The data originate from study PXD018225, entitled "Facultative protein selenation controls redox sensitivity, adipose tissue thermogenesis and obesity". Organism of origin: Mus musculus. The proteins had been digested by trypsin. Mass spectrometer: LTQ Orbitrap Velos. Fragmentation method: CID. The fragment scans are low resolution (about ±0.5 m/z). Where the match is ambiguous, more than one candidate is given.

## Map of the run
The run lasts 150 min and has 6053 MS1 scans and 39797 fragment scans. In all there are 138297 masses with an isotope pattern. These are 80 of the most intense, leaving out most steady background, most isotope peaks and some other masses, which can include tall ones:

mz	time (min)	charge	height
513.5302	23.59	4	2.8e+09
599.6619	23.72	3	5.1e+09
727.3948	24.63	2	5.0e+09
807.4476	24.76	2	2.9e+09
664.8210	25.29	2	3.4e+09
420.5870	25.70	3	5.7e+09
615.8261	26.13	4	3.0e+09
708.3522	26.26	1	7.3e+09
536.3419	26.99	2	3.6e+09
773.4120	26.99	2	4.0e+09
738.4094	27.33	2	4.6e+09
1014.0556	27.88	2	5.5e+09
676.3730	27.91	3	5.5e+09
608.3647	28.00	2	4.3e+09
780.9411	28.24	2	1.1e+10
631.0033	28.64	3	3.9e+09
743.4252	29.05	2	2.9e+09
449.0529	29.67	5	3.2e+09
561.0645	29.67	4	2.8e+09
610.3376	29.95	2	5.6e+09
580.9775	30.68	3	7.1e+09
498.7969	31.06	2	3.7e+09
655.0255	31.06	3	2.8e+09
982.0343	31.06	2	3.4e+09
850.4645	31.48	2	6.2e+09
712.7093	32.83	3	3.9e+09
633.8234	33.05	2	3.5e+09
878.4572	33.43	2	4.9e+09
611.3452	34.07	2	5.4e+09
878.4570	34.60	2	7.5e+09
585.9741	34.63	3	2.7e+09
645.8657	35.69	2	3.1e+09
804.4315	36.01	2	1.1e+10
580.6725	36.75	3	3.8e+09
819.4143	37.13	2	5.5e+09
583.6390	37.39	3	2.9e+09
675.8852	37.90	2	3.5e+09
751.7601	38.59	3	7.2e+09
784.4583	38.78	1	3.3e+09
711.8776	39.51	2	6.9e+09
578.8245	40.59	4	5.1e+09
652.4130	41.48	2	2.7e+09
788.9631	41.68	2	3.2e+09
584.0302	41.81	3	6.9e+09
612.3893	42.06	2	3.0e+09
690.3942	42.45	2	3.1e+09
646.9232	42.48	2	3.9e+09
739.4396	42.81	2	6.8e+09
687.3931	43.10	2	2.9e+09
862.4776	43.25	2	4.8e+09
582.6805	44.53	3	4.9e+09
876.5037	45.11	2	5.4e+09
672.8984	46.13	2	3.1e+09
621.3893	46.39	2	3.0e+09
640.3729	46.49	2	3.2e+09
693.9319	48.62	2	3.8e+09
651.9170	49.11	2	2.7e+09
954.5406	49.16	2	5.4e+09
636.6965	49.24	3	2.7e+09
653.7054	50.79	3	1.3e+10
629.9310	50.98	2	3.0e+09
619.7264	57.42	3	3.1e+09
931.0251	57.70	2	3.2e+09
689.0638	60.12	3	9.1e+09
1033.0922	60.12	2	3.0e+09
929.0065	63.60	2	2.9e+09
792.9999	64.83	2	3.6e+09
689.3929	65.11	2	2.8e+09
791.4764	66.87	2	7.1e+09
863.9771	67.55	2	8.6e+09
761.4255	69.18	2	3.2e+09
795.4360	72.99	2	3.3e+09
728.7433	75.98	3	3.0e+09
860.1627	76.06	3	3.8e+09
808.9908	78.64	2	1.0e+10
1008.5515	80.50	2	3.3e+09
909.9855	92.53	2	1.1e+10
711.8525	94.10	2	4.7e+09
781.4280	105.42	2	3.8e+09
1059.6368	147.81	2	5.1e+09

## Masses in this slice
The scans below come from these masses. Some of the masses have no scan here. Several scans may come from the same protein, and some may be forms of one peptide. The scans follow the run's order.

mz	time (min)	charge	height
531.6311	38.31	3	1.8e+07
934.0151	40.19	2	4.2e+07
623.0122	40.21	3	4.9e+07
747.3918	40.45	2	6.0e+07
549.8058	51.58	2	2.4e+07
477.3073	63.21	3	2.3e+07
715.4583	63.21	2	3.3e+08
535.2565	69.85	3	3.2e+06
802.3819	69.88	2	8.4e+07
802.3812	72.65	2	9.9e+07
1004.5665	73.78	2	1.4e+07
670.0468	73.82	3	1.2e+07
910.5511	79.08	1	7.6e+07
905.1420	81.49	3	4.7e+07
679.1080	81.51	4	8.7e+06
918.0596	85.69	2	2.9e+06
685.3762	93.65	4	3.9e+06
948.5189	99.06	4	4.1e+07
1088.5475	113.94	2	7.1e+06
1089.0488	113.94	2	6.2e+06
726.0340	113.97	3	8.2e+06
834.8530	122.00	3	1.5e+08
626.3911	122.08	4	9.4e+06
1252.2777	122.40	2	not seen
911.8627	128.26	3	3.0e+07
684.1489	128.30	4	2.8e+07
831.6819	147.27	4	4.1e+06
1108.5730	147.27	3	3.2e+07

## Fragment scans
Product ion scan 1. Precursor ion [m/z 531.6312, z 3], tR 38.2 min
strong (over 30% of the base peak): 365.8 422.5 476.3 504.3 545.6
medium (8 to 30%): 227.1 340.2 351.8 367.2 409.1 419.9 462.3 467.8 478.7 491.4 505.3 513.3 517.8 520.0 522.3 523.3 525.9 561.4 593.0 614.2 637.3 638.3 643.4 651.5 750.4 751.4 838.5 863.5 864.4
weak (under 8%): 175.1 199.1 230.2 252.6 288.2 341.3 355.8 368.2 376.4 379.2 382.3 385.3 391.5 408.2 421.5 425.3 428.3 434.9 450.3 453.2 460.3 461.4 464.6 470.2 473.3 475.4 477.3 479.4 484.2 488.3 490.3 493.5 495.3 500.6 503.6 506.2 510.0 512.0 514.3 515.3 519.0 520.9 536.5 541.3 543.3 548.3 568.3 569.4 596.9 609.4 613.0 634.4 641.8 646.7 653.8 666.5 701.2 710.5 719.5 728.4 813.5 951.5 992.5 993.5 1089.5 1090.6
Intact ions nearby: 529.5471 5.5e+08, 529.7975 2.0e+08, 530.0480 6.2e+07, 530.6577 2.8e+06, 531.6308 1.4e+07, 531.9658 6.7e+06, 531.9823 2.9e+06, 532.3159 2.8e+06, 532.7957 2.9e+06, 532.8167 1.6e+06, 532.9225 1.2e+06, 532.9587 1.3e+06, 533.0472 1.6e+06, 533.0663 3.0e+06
Top candidate: [TMT6plex]-HHPELLDLFSR - very strong
What each peak is: 175.1 [y1]; 365.8 [b4²⁺]; 367.2 [b1]; 368.2 [b1 iso1]; 409.1 [y3]; 422.5 [b5²⁺]; 476.3 [a2]; 478.7 [b6²⁺]; 504.3 [b2]; 522.3 [y4]; 525.9 [precursor-H2O³⁺]; 545.6 [y9²⁺]; 593.0 [b8²⁺]; 614.2 [y10²⁺]; 637.3 [y5]; 638.3 [y5 iso1]; 750.4 [y6]; 863.5 [y7]; 992.5 [y8]; 1089.5 [y9]

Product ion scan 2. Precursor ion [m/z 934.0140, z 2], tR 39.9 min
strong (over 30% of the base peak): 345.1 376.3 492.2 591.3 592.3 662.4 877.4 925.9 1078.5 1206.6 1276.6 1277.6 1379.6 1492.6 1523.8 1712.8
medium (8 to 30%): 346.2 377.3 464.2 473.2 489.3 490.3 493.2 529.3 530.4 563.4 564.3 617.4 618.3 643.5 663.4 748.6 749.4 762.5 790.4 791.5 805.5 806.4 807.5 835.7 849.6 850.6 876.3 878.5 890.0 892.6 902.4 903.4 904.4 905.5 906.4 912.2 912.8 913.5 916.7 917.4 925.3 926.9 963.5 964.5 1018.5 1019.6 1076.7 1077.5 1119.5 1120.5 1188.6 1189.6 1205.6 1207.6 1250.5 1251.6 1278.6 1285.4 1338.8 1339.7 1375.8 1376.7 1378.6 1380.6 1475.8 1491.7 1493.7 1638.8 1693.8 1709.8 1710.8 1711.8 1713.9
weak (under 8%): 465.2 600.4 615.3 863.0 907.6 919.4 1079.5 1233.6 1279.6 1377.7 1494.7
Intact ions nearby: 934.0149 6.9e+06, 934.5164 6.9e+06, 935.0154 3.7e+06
Top candidate: [TMT6plex]-DFVAQNNTMQIK[TMT6plex] - very strong
What each peak is: 345.1 [b1]; 376.3 [y1]; 377.3 [y1 iso1]; 464.2 [a2]; 489.3 [y2]; 492.2 [b2]; 493.2 [b2 iso1]; 563.4 [a3]; 591.3 [b3]; 600.4 [y3-NH3]; 617.4 [y3]; 662.4 [b4]; 663.4 [b4 iso1]; 748.6 [y4]; 749.4 [y4 iso1]; 790.4 [b5]; 849.6 [y5]; 850.6 [y5 iso1]; 904.4 [b6]; 925.3 [precursor-H2O²⁺]; 925.9 [precursor-NH3²⁺]; 963.5 [y6]; 1018.5 [b7]; 1077.5 [y7]; 1119.5 [b8]; 1205.6 [y8]; 1233.6 [b9-NH3]; 1250.5 [b9]; 1276.6 [y9]; 1375.8 [y10]; 1378.6 [b10]; 1491.7 [b11]

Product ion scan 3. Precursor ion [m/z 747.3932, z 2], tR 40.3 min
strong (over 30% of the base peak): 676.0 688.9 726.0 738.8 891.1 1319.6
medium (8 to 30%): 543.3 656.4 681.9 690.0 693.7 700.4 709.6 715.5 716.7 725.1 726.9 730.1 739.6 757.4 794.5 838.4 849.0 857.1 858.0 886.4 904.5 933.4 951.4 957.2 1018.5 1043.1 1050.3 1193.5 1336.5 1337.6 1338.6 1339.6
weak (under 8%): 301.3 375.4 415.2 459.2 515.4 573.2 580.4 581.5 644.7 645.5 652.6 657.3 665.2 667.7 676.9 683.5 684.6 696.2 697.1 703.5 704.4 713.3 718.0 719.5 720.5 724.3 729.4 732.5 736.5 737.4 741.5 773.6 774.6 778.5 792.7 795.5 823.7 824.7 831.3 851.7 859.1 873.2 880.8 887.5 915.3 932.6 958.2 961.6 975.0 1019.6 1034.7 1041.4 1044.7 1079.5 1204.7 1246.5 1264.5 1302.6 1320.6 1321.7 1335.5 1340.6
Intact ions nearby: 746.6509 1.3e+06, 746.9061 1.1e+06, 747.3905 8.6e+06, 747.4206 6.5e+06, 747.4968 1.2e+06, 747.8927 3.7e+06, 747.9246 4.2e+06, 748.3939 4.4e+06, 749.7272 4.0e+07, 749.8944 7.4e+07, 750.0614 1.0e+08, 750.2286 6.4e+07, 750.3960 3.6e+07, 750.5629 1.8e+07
Top candidate: [TMT6plex]-ANQITFNWDR - very strong
What each peak is: 301.3 [b1]; 415.2 [b2]; 459.2 [y3-NH3]; 515.4 [a3]; 543.3 [b3]; 573.2 [y4-NH3]; 656.4 [b4]; 657.3 [b4 iso1]; 738.8 [precursor-H2O²⁺]; 757.4 [b5]; 838.4 [y6]; 886.4 [b6-H2O]; 904.5 [b6]; 933.4 [y7-H2O]; 951.4 [y7]; 1018.5 [b7]; 1019.6 [b7 iso1]; 1079.5 [y8]; 1193.5 [y9]; 1204.7 [b8]; 1302.6 [b9-NH3]; 1319.6 [b9]; 1320.6 [b9 iso1]

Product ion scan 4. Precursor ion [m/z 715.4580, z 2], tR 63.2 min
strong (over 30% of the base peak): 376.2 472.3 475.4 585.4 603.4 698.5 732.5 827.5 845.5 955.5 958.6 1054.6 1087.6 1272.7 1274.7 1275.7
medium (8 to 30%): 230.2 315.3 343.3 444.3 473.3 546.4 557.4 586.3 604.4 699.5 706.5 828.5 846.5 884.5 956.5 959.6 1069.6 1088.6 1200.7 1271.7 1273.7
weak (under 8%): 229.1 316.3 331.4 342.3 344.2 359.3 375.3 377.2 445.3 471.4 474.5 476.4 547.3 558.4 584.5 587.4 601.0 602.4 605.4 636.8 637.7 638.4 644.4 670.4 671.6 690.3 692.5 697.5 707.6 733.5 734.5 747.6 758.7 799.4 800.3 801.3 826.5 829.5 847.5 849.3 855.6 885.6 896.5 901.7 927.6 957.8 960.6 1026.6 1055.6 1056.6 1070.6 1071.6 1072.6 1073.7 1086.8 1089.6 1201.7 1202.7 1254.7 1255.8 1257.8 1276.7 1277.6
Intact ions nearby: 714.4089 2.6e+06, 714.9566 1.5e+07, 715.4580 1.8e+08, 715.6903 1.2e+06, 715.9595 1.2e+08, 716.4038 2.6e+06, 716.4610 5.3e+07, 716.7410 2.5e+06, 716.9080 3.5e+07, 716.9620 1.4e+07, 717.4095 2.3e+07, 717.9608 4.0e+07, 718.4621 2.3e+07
Top candidate: [TMT6plex]-IEIIEGAVK[TMT6plex] - very strong
What each peak is: 315.3 [a1]; 343.3 [b1]; 359.3 [y1-NH3]; 376.2 [y1]; 377.2 [y1 iso1]; 444.3 [a2]; 472.3 [b2]; 473.3 [b2 iso1]; 475.4 [y2]; 476.4 [y2 iso1]; 546.4 [y3]; 547.3 [y3 iso1]; 557.4 [a3]; 585.4 [b3]; 603.4 [y4]; 604.4 [y4 iso1]; 670.4 [a4]; 698.5 [b4]; 699.5 [b4 iso1]; 706.5 [precursor-H2O²⁺]; 732.5 [y5]; 733.5 [y5 iso1]; 827.5 [b5]; 845.5 [y6]; 846.5 [y6 iso1]; 884.5 [b6]; 885.6 [b6 iso1]; 927.6 [a7]; 955.5 [b7]; 956.5 [b7 iso1]; 958.6 [y7]; 959.6 [y7 iso1]; 1026.6 [a8]; 1054.6 [b8]; 1055.6 [b8 iso1]; 1069.6 [y8-H2O]; 1070.6 [y8-H2O iso1]; 1087.6 [y8]; 1088.6 [y8 iso1]

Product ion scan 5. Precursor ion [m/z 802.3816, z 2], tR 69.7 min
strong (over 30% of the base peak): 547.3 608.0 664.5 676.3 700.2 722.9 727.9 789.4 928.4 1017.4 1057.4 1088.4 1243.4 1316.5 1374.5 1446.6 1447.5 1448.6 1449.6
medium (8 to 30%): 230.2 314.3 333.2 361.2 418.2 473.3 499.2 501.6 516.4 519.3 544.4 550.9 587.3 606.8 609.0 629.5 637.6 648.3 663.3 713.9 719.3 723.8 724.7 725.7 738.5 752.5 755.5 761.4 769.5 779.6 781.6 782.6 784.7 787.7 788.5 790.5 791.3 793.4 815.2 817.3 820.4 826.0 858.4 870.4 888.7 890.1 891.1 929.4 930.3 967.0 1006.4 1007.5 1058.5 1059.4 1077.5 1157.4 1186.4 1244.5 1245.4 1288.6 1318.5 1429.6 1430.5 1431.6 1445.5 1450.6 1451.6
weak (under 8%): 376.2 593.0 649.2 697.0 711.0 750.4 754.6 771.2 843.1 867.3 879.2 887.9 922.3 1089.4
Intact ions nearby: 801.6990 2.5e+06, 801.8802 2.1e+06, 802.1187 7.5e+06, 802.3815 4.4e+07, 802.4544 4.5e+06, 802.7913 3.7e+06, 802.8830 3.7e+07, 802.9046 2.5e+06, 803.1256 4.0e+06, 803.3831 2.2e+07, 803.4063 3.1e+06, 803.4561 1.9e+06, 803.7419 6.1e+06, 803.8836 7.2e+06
Top candidate: [TMT6plex]-MGEEIC[Nethylmaleimide]AC[Nethylmaleimide]IR - very strong
What each peak is: 333.2 [a1]; 361.2 [b1]; 418.2 [b2]; 499.2 [y3-NH3]; 519.3 [a3]; 547.3 [b3]; 587.3 [y4]; 648.3 [a4]; 676.3 [b4]; 771.2 [b5-H2O]; 789.4 [b5]; 790.5 [b5 iso1]; 793.4 [precursor-H2O²⁺]; 815.2 [y5]; 928.4 [y6]; 929.4 [y6 iso1]; 1017.4 [b6]; 1057.4 [y7]; 1058.5 [y7 iso1]; 1088.4 [b7]; 1089.4 [b7 iso1]; 1186.4 [y8]; 1243.4 [y9]; 1244.5 [y9 iso1]; 1288.6 [a8]; 1316.5 [b8]; 1429.6 [b9]; 1430.5 [b9 iso1]

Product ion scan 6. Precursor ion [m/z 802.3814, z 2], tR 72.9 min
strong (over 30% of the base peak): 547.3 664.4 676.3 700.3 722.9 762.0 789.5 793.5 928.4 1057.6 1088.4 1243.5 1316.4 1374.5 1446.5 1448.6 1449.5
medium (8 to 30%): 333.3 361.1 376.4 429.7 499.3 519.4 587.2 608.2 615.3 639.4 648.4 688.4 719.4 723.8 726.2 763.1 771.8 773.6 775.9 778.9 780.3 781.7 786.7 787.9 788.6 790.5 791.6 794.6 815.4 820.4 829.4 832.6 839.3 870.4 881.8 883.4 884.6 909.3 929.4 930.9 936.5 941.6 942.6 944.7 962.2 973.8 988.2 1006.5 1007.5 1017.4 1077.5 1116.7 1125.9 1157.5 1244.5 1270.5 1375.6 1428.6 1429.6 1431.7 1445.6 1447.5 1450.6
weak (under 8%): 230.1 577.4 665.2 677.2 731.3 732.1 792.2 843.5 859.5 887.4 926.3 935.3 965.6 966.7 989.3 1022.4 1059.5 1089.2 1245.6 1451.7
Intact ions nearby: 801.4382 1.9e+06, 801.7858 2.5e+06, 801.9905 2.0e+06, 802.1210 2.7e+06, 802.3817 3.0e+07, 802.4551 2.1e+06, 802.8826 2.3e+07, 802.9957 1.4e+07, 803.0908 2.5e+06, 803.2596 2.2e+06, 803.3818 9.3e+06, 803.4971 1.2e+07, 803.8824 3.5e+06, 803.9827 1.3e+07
Same precursor as scan 5, but 3 min later. Shared peaks include that scan's b7, b8, b9, y4, y5, y6, y7 and y9.
Top candidate: [TMT6plex]-MGEEIC[Nethylmaleimide]AC[Nethylmaleimide]IR - very strong
What each peak is: 333.3 [a1]; 361.1 [b1]; 519.4 [a3]; 547.3 [b3]; 587.2 [y4]; 648.4 [a4]; 676.3 [b4]; 677.2 [b4 iso1]; 789.5 [b5]; 790.5 [b5 iso1]; 793.5 [precursor-H2O²⁺]; 815.4 [y5]; 928.4 [y6]; 929.4 [y6 iso1]; 1017.4 [b6]; 1057.6 [y7]; 1088.4 [b7]; 1089.2 [b7 iso1]; 1243.5 [y9]; 1244.5 [y9 iso1]; 1316.4 [b8]; 1429.6 [b9]

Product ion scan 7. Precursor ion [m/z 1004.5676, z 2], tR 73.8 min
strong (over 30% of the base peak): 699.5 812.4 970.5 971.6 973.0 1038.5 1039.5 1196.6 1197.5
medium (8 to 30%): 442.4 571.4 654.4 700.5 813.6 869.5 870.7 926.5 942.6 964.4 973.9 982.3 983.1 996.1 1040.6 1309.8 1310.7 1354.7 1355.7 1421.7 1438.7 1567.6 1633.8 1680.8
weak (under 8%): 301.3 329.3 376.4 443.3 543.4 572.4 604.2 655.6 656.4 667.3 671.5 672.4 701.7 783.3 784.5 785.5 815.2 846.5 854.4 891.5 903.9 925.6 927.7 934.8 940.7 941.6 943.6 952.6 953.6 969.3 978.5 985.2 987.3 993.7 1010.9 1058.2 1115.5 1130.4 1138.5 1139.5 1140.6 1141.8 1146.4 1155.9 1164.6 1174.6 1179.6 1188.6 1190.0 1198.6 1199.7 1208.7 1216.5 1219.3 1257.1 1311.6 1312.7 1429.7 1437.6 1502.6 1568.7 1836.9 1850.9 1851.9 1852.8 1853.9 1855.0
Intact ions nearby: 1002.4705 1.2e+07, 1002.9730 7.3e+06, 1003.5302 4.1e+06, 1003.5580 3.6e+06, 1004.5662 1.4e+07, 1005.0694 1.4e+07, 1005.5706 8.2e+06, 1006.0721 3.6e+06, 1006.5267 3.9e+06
Top candidate: [TMT6plex]-VIEQLGTPSAEFMK[TMT6plex] - very strong
What each peak is: 301.3 [a1]; 329.3 [b1]; 376.4 [y1]; 442.4 [b2]; 443.3 [b2 iso1]; 543.4 [a3]; 571.4 [b3]; 654.4 [y3]; 671.5 [a4]; 699.5 [b4]; 700.5 [b4 iso1]; 783.3 [y4]; 812.4 [b5]; 854.4 [y5]; 869.5 [b6]; 942.6 [a7]; 952.6 [b7-H2O]; 953.6 [b7-NH3]; 970.5 [b7]; 1038.5 [y7]; 1139.5 [y8]; 1179.6 [y9-NH3]; 1196.6 [y9]; 1208.7 [b10-NH3]; 1309.8 [y10]; 1354.7 [b11]; 1355.7 [b11 iso1]

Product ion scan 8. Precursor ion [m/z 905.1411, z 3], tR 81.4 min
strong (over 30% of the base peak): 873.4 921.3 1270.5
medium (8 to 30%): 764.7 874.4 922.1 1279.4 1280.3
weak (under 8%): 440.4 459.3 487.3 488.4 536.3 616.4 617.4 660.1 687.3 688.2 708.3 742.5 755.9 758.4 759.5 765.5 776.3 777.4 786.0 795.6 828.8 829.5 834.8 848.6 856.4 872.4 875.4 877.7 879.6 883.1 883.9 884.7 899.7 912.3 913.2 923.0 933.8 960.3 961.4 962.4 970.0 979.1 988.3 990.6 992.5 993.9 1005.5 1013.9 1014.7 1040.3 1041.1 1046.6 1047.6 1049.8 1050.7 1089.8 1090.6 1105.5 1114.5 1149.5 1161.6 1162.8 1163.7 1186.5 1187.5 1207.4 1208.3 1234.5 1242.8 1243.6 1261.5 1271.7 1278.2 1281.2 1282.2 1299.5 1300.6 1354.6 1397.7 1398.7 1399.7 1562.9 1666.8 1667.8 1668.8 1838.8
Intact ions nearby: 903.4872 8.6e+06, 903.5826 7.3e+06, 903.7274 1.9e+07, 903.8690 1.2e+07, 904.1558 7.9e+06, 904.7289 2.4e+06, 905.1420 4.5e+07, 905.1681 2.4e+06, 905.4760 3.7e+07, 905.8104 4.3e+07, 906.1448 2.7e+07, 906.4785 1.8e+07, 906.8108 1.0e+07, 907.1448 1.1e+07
Top candidate: [TMT6plex]-AGEEAADSPELPRDVVNVVFVDR - very strong
What each peak is: 487.3 [b3]; 616.4 [b4]; 617.4 [b4 iso1]; 687.3 [b5]; 688.2 [b5 iso1]; 758.4 [b6]; 759.5 [b6 iso1]; 764.7 [y13²⁺]; 873.4 [b7]; 874.4 [b7 iso1]; 877.7 [y15²⁺]; 921.3 [y16²⁺]; 960.3 [b8]; 961.4 [b8 iso1]; 990.6 [b17²⁺]; 1046.6 [y9]; 1047.6 [y9 iso1]; 1049.8 [y19²⁺]; 1161.6 [y10]; 1186.5 [b10]; 1187.5 [b10 iso1]; 1270.5 [b22²⁺]; 1299.5 [b11]; 1300.6 [b11 iso1]; 1667.8 [b14]; 1668.8 [b14 iso1]

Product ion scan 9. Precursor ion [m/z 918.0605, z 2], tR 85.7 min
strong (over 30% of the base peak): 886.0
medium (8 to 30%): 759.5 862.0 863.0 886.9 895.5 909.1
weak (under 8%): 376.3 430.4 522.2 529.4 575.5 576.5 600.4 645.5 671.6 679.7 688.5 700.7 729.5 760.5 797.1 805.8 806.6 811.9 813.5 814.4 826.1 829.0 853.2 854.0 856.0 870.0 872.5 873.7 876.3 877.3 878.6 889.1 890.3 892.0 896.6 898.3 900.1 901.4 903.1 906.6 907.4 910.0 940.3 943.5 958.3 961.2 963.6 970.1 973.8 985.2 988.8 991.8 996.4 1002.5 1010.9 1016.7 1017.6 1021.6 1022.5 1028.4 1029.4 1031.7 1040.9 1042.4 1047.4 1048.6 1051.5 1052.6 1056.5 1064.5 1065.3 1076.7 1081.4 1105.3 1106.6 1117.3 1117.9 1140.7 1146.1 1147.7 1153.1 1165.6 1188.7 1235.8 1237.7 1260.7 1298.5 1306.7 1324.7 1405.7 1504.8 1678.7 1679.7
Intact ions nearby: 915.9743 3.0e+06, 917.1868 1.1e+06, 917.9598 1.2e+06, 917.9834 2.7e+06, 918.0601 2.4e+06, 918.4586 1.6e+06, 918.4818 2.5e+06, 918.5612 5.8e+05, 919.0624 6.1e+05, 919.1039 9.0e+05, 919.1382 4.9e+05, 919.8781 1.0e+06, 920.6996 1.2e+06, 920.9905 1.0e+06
Top candidate: [TMT6plex]-TVVAEYAIALAQK[TMT6plex] - very strong
What each peak is: 376.3 [y1]; 529.4 [b3]; 575.5 [y3]; 600.4 [b4]; 688.5 [y4]; 729.5 [b5]; 759.5 [y5]; 760.5 [y5 iso1]; 872.5 [y6]; 909.1 [precursor-H2O²⁺]; 963.6 [b7]; 1076.7 [b8]; 1147.7 [b9]; 1235.8 [y9]; 1260.7 [b10]; 1306.7 [y10]

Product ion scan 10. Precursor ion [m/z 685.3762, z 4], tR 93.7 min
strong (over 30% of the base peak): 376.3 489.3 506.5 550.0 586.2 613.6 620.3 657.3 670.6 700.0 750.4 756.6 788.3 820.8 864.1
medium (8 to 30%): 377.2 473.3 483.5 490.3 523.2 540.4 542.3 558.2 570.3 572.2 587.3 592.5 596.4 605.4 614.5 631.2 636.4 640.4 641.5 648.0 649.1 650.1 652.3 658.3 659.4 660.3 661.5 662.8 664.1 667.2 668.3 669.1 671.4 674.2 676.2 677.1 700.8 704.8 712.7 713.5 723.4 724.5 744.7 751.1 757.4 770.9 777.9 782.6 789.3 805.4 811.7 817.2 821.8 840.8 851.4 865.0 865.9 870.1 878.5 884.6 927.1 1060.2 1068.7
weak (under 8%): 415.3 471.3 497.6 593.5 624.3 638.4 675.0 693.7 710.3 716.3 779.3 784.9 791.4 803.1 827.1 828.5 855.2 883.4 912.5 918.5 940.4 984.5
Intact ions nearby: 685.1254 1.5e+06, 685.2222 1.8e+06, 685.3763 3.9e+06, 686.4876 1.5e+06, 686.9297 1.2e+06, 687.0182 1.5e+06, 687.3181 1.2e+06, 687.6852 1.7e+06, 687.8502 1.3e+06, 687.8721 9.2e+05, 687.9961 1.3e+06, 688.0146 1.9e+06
Top candidate: [TMT6plex]-SDSSGGYTLSDVIQSPPSAGLLK[TMT6plex] with an M+1 precursor - very strong
What each peak is: 376.3 [y1]; 377.2 [y1 iso1]; 471.3 [y2-H2O]; 489.3 [y2]; 490.3 [y2 iso1]; 506.5 [y8²⁺]; 550.0 [y9²⁺]; 670.6 [y11²⁺]; 700.0 [b12²⁺]; 756.6 [b13²⁺]; 820.8 [b14²⁺ or y14²⁺]; 864.1 [b15²⁺]; 883.4 [b7]; 912.5 [b16²⁺]; 984.5 [b8]; 1068.7 [b20²⁺]

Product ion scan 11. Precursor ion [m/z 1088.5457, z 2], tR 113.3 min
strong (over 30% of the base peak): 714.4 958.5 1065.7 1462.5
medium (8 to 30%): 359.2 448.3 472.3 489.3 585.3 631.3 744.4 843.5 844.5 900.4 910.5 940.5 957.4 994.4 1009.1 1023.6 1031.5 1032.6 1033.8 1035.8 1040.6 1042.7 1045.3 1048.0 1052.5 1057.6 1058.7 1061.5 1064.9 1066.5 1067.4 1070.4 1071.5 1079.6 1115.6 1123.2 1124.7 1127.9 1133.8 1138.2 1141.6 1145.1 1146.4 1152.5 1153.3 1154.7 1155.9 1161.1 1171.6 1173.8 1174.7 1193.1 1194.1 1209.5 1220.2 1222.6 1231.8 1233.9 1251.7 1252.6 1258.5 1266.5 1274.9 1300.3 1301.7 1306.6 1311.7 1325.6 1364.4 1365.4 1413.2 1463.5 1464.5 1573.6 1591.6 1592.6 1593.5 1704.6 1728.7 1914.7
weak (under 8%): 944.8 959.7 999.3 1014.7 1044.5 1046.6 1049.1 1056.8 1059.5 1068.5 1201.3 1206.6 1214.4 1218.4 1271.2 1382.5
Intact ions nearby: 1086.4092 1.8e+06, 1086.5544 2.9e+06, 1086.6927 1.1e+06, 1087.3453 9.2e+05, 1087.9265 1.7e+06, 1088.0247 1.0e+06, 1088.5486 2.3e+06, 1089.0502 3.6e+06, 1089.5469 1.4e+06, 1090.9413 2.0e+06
Top candidate: [TMT6plex]-ELIEPVLTC[Nethylmaleimide]FNDADSR - very strong
What each peak is: 359.2 [b1]; 448.3 [y4]; 472.3 [b2]; 585.3 [b3]; 714.4 [b4]; 910.5 [b6]; 1023.6 [b7]; 1052.5 [y8]; 1079.6 [precursor-H2O²⁺]; 1124.7 [b8]; 1153.3 [y9]; 1266.5 [y10]; 1365.4 [y11]; 1462.5 [y12]; 1463.5 [y12 iso1]; 1573.6 [y13-H2O]; 1591.6 [y13]; 1592.6 [y13 iso1]; 1704.6 [y14]; 1728.7 [b12]; 1914.7 [b14]

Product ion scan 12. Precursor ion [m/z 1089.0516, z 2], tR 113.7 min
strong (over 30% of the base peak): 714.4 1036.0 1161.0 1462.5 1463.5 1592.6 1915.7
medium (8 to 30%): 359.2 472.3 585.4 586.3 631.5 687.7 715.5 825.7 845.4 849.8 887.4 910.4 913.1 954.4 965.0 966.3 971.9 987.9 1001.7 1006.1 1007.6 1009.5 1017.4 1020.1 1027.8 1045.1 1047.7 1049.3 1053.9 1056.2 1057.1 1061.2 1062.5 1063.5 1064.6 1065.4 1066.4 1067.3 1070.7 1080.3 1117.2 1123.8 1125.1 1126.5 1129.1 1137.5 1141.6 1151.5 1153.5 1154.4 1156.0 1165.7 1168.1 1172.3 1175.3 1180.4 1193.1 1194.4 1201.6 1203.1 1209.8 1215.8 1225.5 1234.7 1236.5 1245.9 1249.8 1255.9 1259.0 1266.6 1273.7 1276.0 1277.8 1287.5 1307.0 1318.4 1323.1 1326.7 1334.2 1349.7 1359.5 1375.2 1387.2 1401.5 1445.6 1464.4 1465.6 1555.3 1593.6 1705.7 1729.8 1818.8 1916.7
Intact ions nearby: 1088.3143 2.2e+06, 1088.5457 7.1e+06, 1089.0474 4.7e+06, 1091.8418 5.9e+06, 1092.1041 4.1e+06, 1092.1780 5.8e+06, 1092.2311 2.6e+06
Compared with scan 11, this peptide measures about 1.01 Da heavier. The peaks in common include that scan's b1, b2, b3 and b4.
Top candidate: [TMT6plex]-ELIEPVLTC[Nethylmaleimide]FN[Deamidated]DADSR - moderate; else [TMT6plex]-ELIEPVLTC[Nethylmaleimide]FNDADSR with an M+1 precursor - very weak
What each peak is (first sequence): 359.2 [b1]; 472.3 [b2]; 585.4 [b3]; 714.4 [b4]; 715.5 [b4 iso1]; 910.4 [b6 or y15²⁺]; 1154.4 [y9]; 1445.6 [y12-H2O]; 1463.5 [y12]; 1464.4 [y12 iso1]; 1592.6 [y13]; 1593.6 [y13 iso1]; 1705.7 [y14]; 1729.8 [b12]; 1818.8 [y15]; 1915.7 [b14]; 1916.7 [b14 iso1]

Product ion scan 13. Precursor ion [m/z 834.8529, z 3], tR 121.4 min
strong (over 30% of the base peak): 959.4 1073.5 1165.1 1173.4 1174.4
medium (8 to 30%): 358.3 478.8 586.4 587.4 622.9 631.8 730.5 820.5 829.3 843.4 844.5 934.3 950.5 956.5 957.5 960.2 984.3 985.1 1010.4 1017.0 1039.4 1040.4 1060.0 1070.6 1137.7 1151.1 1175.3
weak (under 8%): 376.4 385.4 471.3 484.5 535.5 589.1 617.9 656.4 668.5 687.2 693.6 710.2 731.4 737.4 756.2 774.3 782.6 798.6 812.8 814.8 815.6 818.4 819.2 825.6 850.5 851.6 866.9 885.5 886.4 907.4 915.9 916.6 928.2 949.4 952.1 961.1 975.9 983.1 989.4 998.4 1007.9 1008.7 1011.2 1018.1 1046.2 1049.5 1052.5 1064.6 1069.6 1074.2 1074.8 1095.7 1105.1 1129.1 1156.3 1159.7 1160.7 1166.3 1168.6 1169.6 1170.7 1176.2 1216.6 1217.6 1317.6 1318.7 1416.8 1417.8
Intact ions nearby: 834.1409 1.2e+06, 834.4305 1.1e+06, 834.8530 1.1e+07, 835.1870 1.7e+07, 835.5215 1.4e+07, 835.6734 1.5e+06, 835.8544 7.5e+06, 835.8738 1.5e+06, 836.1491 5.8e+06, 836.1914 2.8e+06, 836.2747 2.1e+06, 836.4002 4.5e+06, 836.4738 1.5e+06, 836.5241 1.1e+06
Top candidate: [TMT6plex]-QLDSGLLLVTGPLVINRVPLR - very strong
What each peak is: 358.3 [b1]; 385.4 [y3]; 471.3 [b2]; 478.8 [y13³⁺ or b7²⁺]; 586.4 [b3]; 587.4 [b3 iso1]; 730.5 [b5]; 829.3 [precursor-H2O³⁺]; 843.4 [b6]; 844.5 [b6 iso1]; 956.5 [b7]; 957.5 [b7 iso1]; 959.4 [y18²⁺]; 1010.4 [b17²⁺]; 1017.0 [y19²⁺]; 1060.0 [b18²⁺]; 1069.6 [b8]; 1073.5 [y20²⁺]; 1165.1 [b20²⁺]; 1168.6 [b9]; 1169.6 [b9 iso1]

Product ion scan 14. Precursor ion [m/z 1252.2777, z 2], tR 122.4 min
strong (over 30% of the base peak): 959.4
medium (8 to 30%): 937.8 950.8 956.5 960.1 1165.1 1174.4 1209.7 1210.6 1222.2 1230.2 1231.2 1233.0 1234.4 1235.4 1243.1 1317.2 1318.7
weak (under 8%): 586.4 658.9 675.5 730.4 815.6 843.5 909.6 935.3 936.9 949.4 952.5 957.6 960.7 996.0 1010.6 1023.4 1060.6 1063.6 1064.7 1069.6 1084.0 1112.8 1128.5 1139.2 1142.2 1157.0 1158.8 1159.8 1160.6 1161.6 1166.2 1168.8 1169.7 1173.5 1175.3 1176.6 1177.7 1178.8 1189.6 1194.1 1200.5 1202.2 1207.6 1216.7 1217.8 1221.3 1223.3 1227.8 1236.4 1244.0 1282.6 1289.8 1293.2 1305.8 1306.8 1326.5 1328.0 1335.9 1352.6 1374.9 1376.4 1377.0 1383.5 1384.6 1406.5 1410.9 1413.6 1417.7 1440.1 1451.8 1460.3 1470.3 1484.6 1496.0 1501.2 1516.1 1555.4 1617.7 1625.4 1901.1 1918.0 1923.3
Relative to scan 13, the neutral mass is about 1.00 Da heavier. Shared peaks include that scan's b3, b5, b6, b7, b8, b9, b20²⁺ and y18²⁺.
Top candidate: [TMT6plex]-QLDSGLLLVTGPLVIN[Deamidated]RVPLR - moderate
What each peak is: 586.4 [b3]; 730.4 [b5]; 843.5 [b6]; 956.5 [b7]; 957.6 [b7 iso1]; 959.4 [y18²⁺]; 1063.6 [y9-NH3]; 1069.6 [b8]; 1165.1 [b20²⁺]; 1168.8 [b9]; 1177.7 [y10]; 1178.8 [y10 iso1]; 1234.4 [y11]; 1243.1 [precursor-H2O²⁺]; 1318.7 [y12-NH3]; 1335.9 [y12]; 1901.1 [y18-NH3]; 1918.0 [y18]

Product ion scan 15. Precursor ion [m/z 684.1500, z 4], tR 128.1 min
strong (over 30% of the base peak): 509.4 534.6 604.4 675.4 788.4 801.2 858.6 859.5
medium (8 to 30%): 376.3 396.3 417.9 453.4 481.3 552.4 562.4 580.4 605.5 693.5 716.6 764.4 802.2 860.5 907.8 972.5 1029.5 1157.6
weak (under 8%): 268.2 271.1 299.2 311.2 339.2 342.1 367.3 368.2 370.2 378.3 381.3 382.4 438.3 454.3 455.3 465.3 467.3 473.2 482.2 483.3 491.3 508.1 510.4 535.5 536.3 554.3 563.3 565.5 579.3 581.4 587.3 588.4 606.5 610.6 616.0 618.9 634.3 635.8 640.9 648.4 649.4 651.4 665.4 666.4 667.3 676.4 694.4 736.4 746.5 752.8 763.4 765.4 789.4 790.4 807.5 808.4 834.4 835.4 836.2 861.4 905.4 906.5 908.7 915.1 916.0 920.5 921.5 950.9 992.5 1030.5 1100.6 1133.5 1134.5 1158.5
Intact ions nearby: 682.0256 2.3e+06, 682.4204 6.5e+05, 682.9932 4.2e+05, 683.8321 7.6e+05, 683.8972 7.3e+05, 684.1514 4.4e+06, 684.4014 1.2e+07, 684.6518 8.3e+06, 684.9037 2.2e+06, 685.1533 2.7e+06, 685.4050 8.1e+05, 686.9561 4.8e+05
Top candidate: [TMT6plex]-LSDFAAALDPPLFMAK[TMT6plex]PNK[TMT6plex] - very strong
What each peak is: 376.3 [y1]; 417.9 [b6²⁺]; 453.4 [b7²⁺]; 534.6 [y10³⁺]; 587.3 [y3]; 588.4 [y3 iso1]; 763.4 [b5]; 801.2 [y10²⁺]; 834.4 [b6]; 835.4 [b6 iso1]; 858.6 [y11²⁺]; 905.4 [b7]; 906.5 [b7 iso1]; 915.1 [y12²⁺]; 1133.5 [b9]; 1134.5 [b9 iso1]

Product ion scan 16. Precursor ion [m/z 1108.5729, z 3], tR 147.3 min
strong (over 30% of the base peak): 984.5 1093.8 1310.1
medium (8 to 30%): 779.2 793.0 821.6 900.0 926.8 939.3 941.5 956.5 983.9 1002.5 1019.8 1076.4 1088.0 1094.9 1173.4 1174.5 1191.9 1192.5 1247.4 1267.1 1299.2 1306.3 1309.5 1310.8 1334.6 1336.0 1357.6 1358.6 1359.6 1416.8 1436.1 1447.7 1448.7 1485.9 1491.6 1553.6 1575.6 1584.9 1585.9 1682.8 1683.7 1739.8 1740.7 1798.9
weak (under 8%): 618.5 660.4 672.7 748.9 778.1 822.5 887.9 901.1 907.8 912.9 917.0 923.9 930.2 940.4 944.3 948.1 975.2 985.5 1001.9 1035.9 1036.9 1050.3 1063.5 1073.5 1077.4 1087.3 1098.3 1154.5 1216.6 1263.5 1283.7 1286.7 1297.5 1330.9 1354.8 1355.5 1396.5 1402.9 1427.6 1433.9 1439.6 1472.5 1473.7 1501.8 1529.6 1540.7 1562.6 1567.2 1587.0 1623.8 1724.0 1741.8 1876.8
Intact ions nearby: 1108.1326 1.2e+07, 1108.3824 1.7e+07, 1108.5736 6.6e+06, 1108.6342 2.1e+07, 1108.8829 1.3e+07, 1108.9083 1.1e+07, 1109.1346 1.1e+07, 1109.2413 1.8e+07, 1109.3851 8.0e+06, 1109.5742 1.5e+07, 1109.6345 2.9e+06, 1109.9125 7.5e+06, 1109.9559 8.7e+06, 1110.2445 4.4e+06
Top candidate: [TMT6plex]-LLEQC[Nethylmaleimide]PPAQLHGPLDALTQLGNC[Nethylmaleimide]AWR - very strong
What each peak is: 793.0 [b11²⁺]; 821.6 [b12²⁺]; 926.8 [b14²⁺]; 939.3 [y16²⁺]; 941.5 [b5]; 983.9 [b15²⁺]; 1019.8 [b16²⁺]; 1076.4 [b17²⁺]; 1173.4 [y9]; 1174.5 [y9 iso1]; 1192.5 [y21²⁺]; 1247.4 [b20²⁺]; 1267.1 [b21-NH3²⁺ or b21-H2O²⁺]; 1286.7 [y10]; 1306.3 [y22²⁺]; 1334.6 [b9]; 1357.6 [y11]; 1358.6 [y11 iso1]; 1447.7 [b10]; 1448.7 [b10 iso1]; 1491.6 [y25²⁺]; 1575.6 [b25²⁺]; 1623.8 [b12-H2O]; 1682.8 [y14]; 1683.7 [y14 iso1]; 1739.8 [y15]; 1740.7 [y15 iso1]; 1876.8 [y16]

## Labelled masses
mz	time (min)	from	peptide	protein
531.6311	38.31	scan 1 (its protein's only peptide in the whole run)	[TMT6plex]-HHPELLDLFSR	Ibtk (rests on one peptide)
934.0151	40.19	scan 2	[TMT6plex]-DFVAQNNTMQIK[TMT6plex]	Vac14
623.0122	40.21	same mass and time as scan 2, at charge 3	[TMT6plex]-DFVAQNNTMQIK[TMT6plex]	Vac14
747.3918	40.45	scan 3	[TMT6plex]-ANQITFNWDR	Kidins220
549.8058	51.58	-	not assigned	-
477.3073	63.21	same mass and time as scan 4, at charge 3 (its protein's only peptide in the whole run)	[TMT6plex]-IEIIEGAVK[TMT6plex]	Tmem45b (rests on one peptide)
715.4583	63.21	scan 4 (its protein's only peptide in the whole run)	[TMT6plex]-IEIIEGAVK[TMT6plex]	Tmem45b (rests on one peptide)
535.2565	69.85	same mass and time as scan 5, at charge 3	[TMT6plex]-MGEEIC[Nethylmaleimide]AC[Nethylmaleimide]IR	Acsf2
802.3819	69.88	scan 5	[TMT6plex]-MGEEIC[Nethylmaleimide]AC[Nethylmaleimide]IR	Acsf2
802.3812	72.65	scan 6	[TMT6plex]-MGEEIC[Nethylmaleimide]AC[Nethylmaleimide]IR	Acsf2
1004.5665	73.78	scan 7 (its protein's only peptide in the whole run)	[TMT6plex]-VIEQLGTPSAEFMK[TMT6plex]	Mapk9 (rests on one peptide)
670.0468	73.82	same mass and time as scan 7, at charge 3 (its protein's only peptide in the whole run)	[TMT6plex]-VIEQLGTPSAEFMK[TMT6plex]	Mapk9 (rests on one peptide)
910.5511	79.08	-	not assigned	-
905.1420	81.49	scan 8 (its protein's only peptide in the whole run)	[TMT6plex]-AGEEAADSPELPRDVVNVVFVDR	Fdx2 (rests on one peptide)
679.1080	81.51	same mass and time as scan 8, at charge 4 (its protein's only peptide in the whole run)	[TMT6plex]-AGEEAADSPELPRDVVNVVFVDR	Fdx2 (rests on one peptide)
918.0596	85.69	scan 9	[TMT6plex]-TVVAEYAIALAQK[TMT6plex]	Skic2
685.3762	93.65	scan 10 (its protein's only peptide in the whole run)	[TMT6plex]-SDSSGGYTLSDVIQSPPSAGLLK[TMT6plex] with an M+1 precursor	Ibtk (rests on one peptide)
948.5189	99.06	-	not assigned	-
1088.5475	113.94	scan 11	[TMT6plex]-ELIEPVLTC[Nethylmaleimide]FNDADSR	Vac14
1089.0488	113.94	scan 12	[TMT6plex]-ELIEPVLTC[Nethylmaleimide]FN[Deamidated]DADSR (uncertain)	Vac14, if the peptide is right
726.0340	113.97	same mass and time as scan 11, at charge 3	[TMT6plex]-ELIEPVLTC[Nethylmaleimide]FNDADSR	Vac14
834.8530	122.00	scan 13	[TMT6plex]-QLDSGLLLVTGPLVINRVPLR	Rpl6
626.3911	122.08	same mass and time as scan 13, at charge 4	[TMT6plex]-QLDSGLLLVTGPLVINRVPLR	Rpl6
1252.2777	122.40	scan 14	[TMT6plex]-QLDSGLLLVTGPLVIN[Deamidated]RVPLR (uncertain)	Rpl6, if the peptide is right
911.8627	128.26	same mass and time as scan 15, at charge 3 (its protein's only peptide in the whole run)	[TMT6plex]-LSDFAAALDPPLFMAK[TMT6plex]PNK[TMT6plex]	Scn7a (rests on one peptide)
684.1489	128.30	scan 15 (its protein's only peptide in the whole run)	[TMT6plex]-LSDFAAALDPPLFMAK[TMT6plex]PNK[TMT6plex]	Scn7a (rests on one peptide)
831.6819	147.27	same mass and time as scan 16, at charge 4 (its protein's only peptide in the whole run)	[TMT6plex]-LLEQC[Nethylmaleimide]PPAQLHGPLDALTQLGNC[Nethylmaleimide]AWR	Polrmt (rests on one peptide)
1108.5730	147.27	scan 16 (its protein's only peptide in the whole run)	[TMT6plex]-LLEQC[Nethylmaleimide]PPAQLHGPLDALTQLGNC[Nethylmaleimide]AWR	Polrmt (rests on one peptide)

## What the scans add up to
- Scans 1 and 10: 2 peptides of Inhibitor of Bruton tyrosine kinase (Ibtk, Q6ZPR6). These scans cover residues 164-174 and 991-1013 of its 1352 residues.
- Scans 2 and 11: 2 peptides of Protein VAC14 homolog (Vac14, Q80WQ2). These scans cover residues 39-50 and 93-108 of its 782 residues. Scan 12 may belong here too.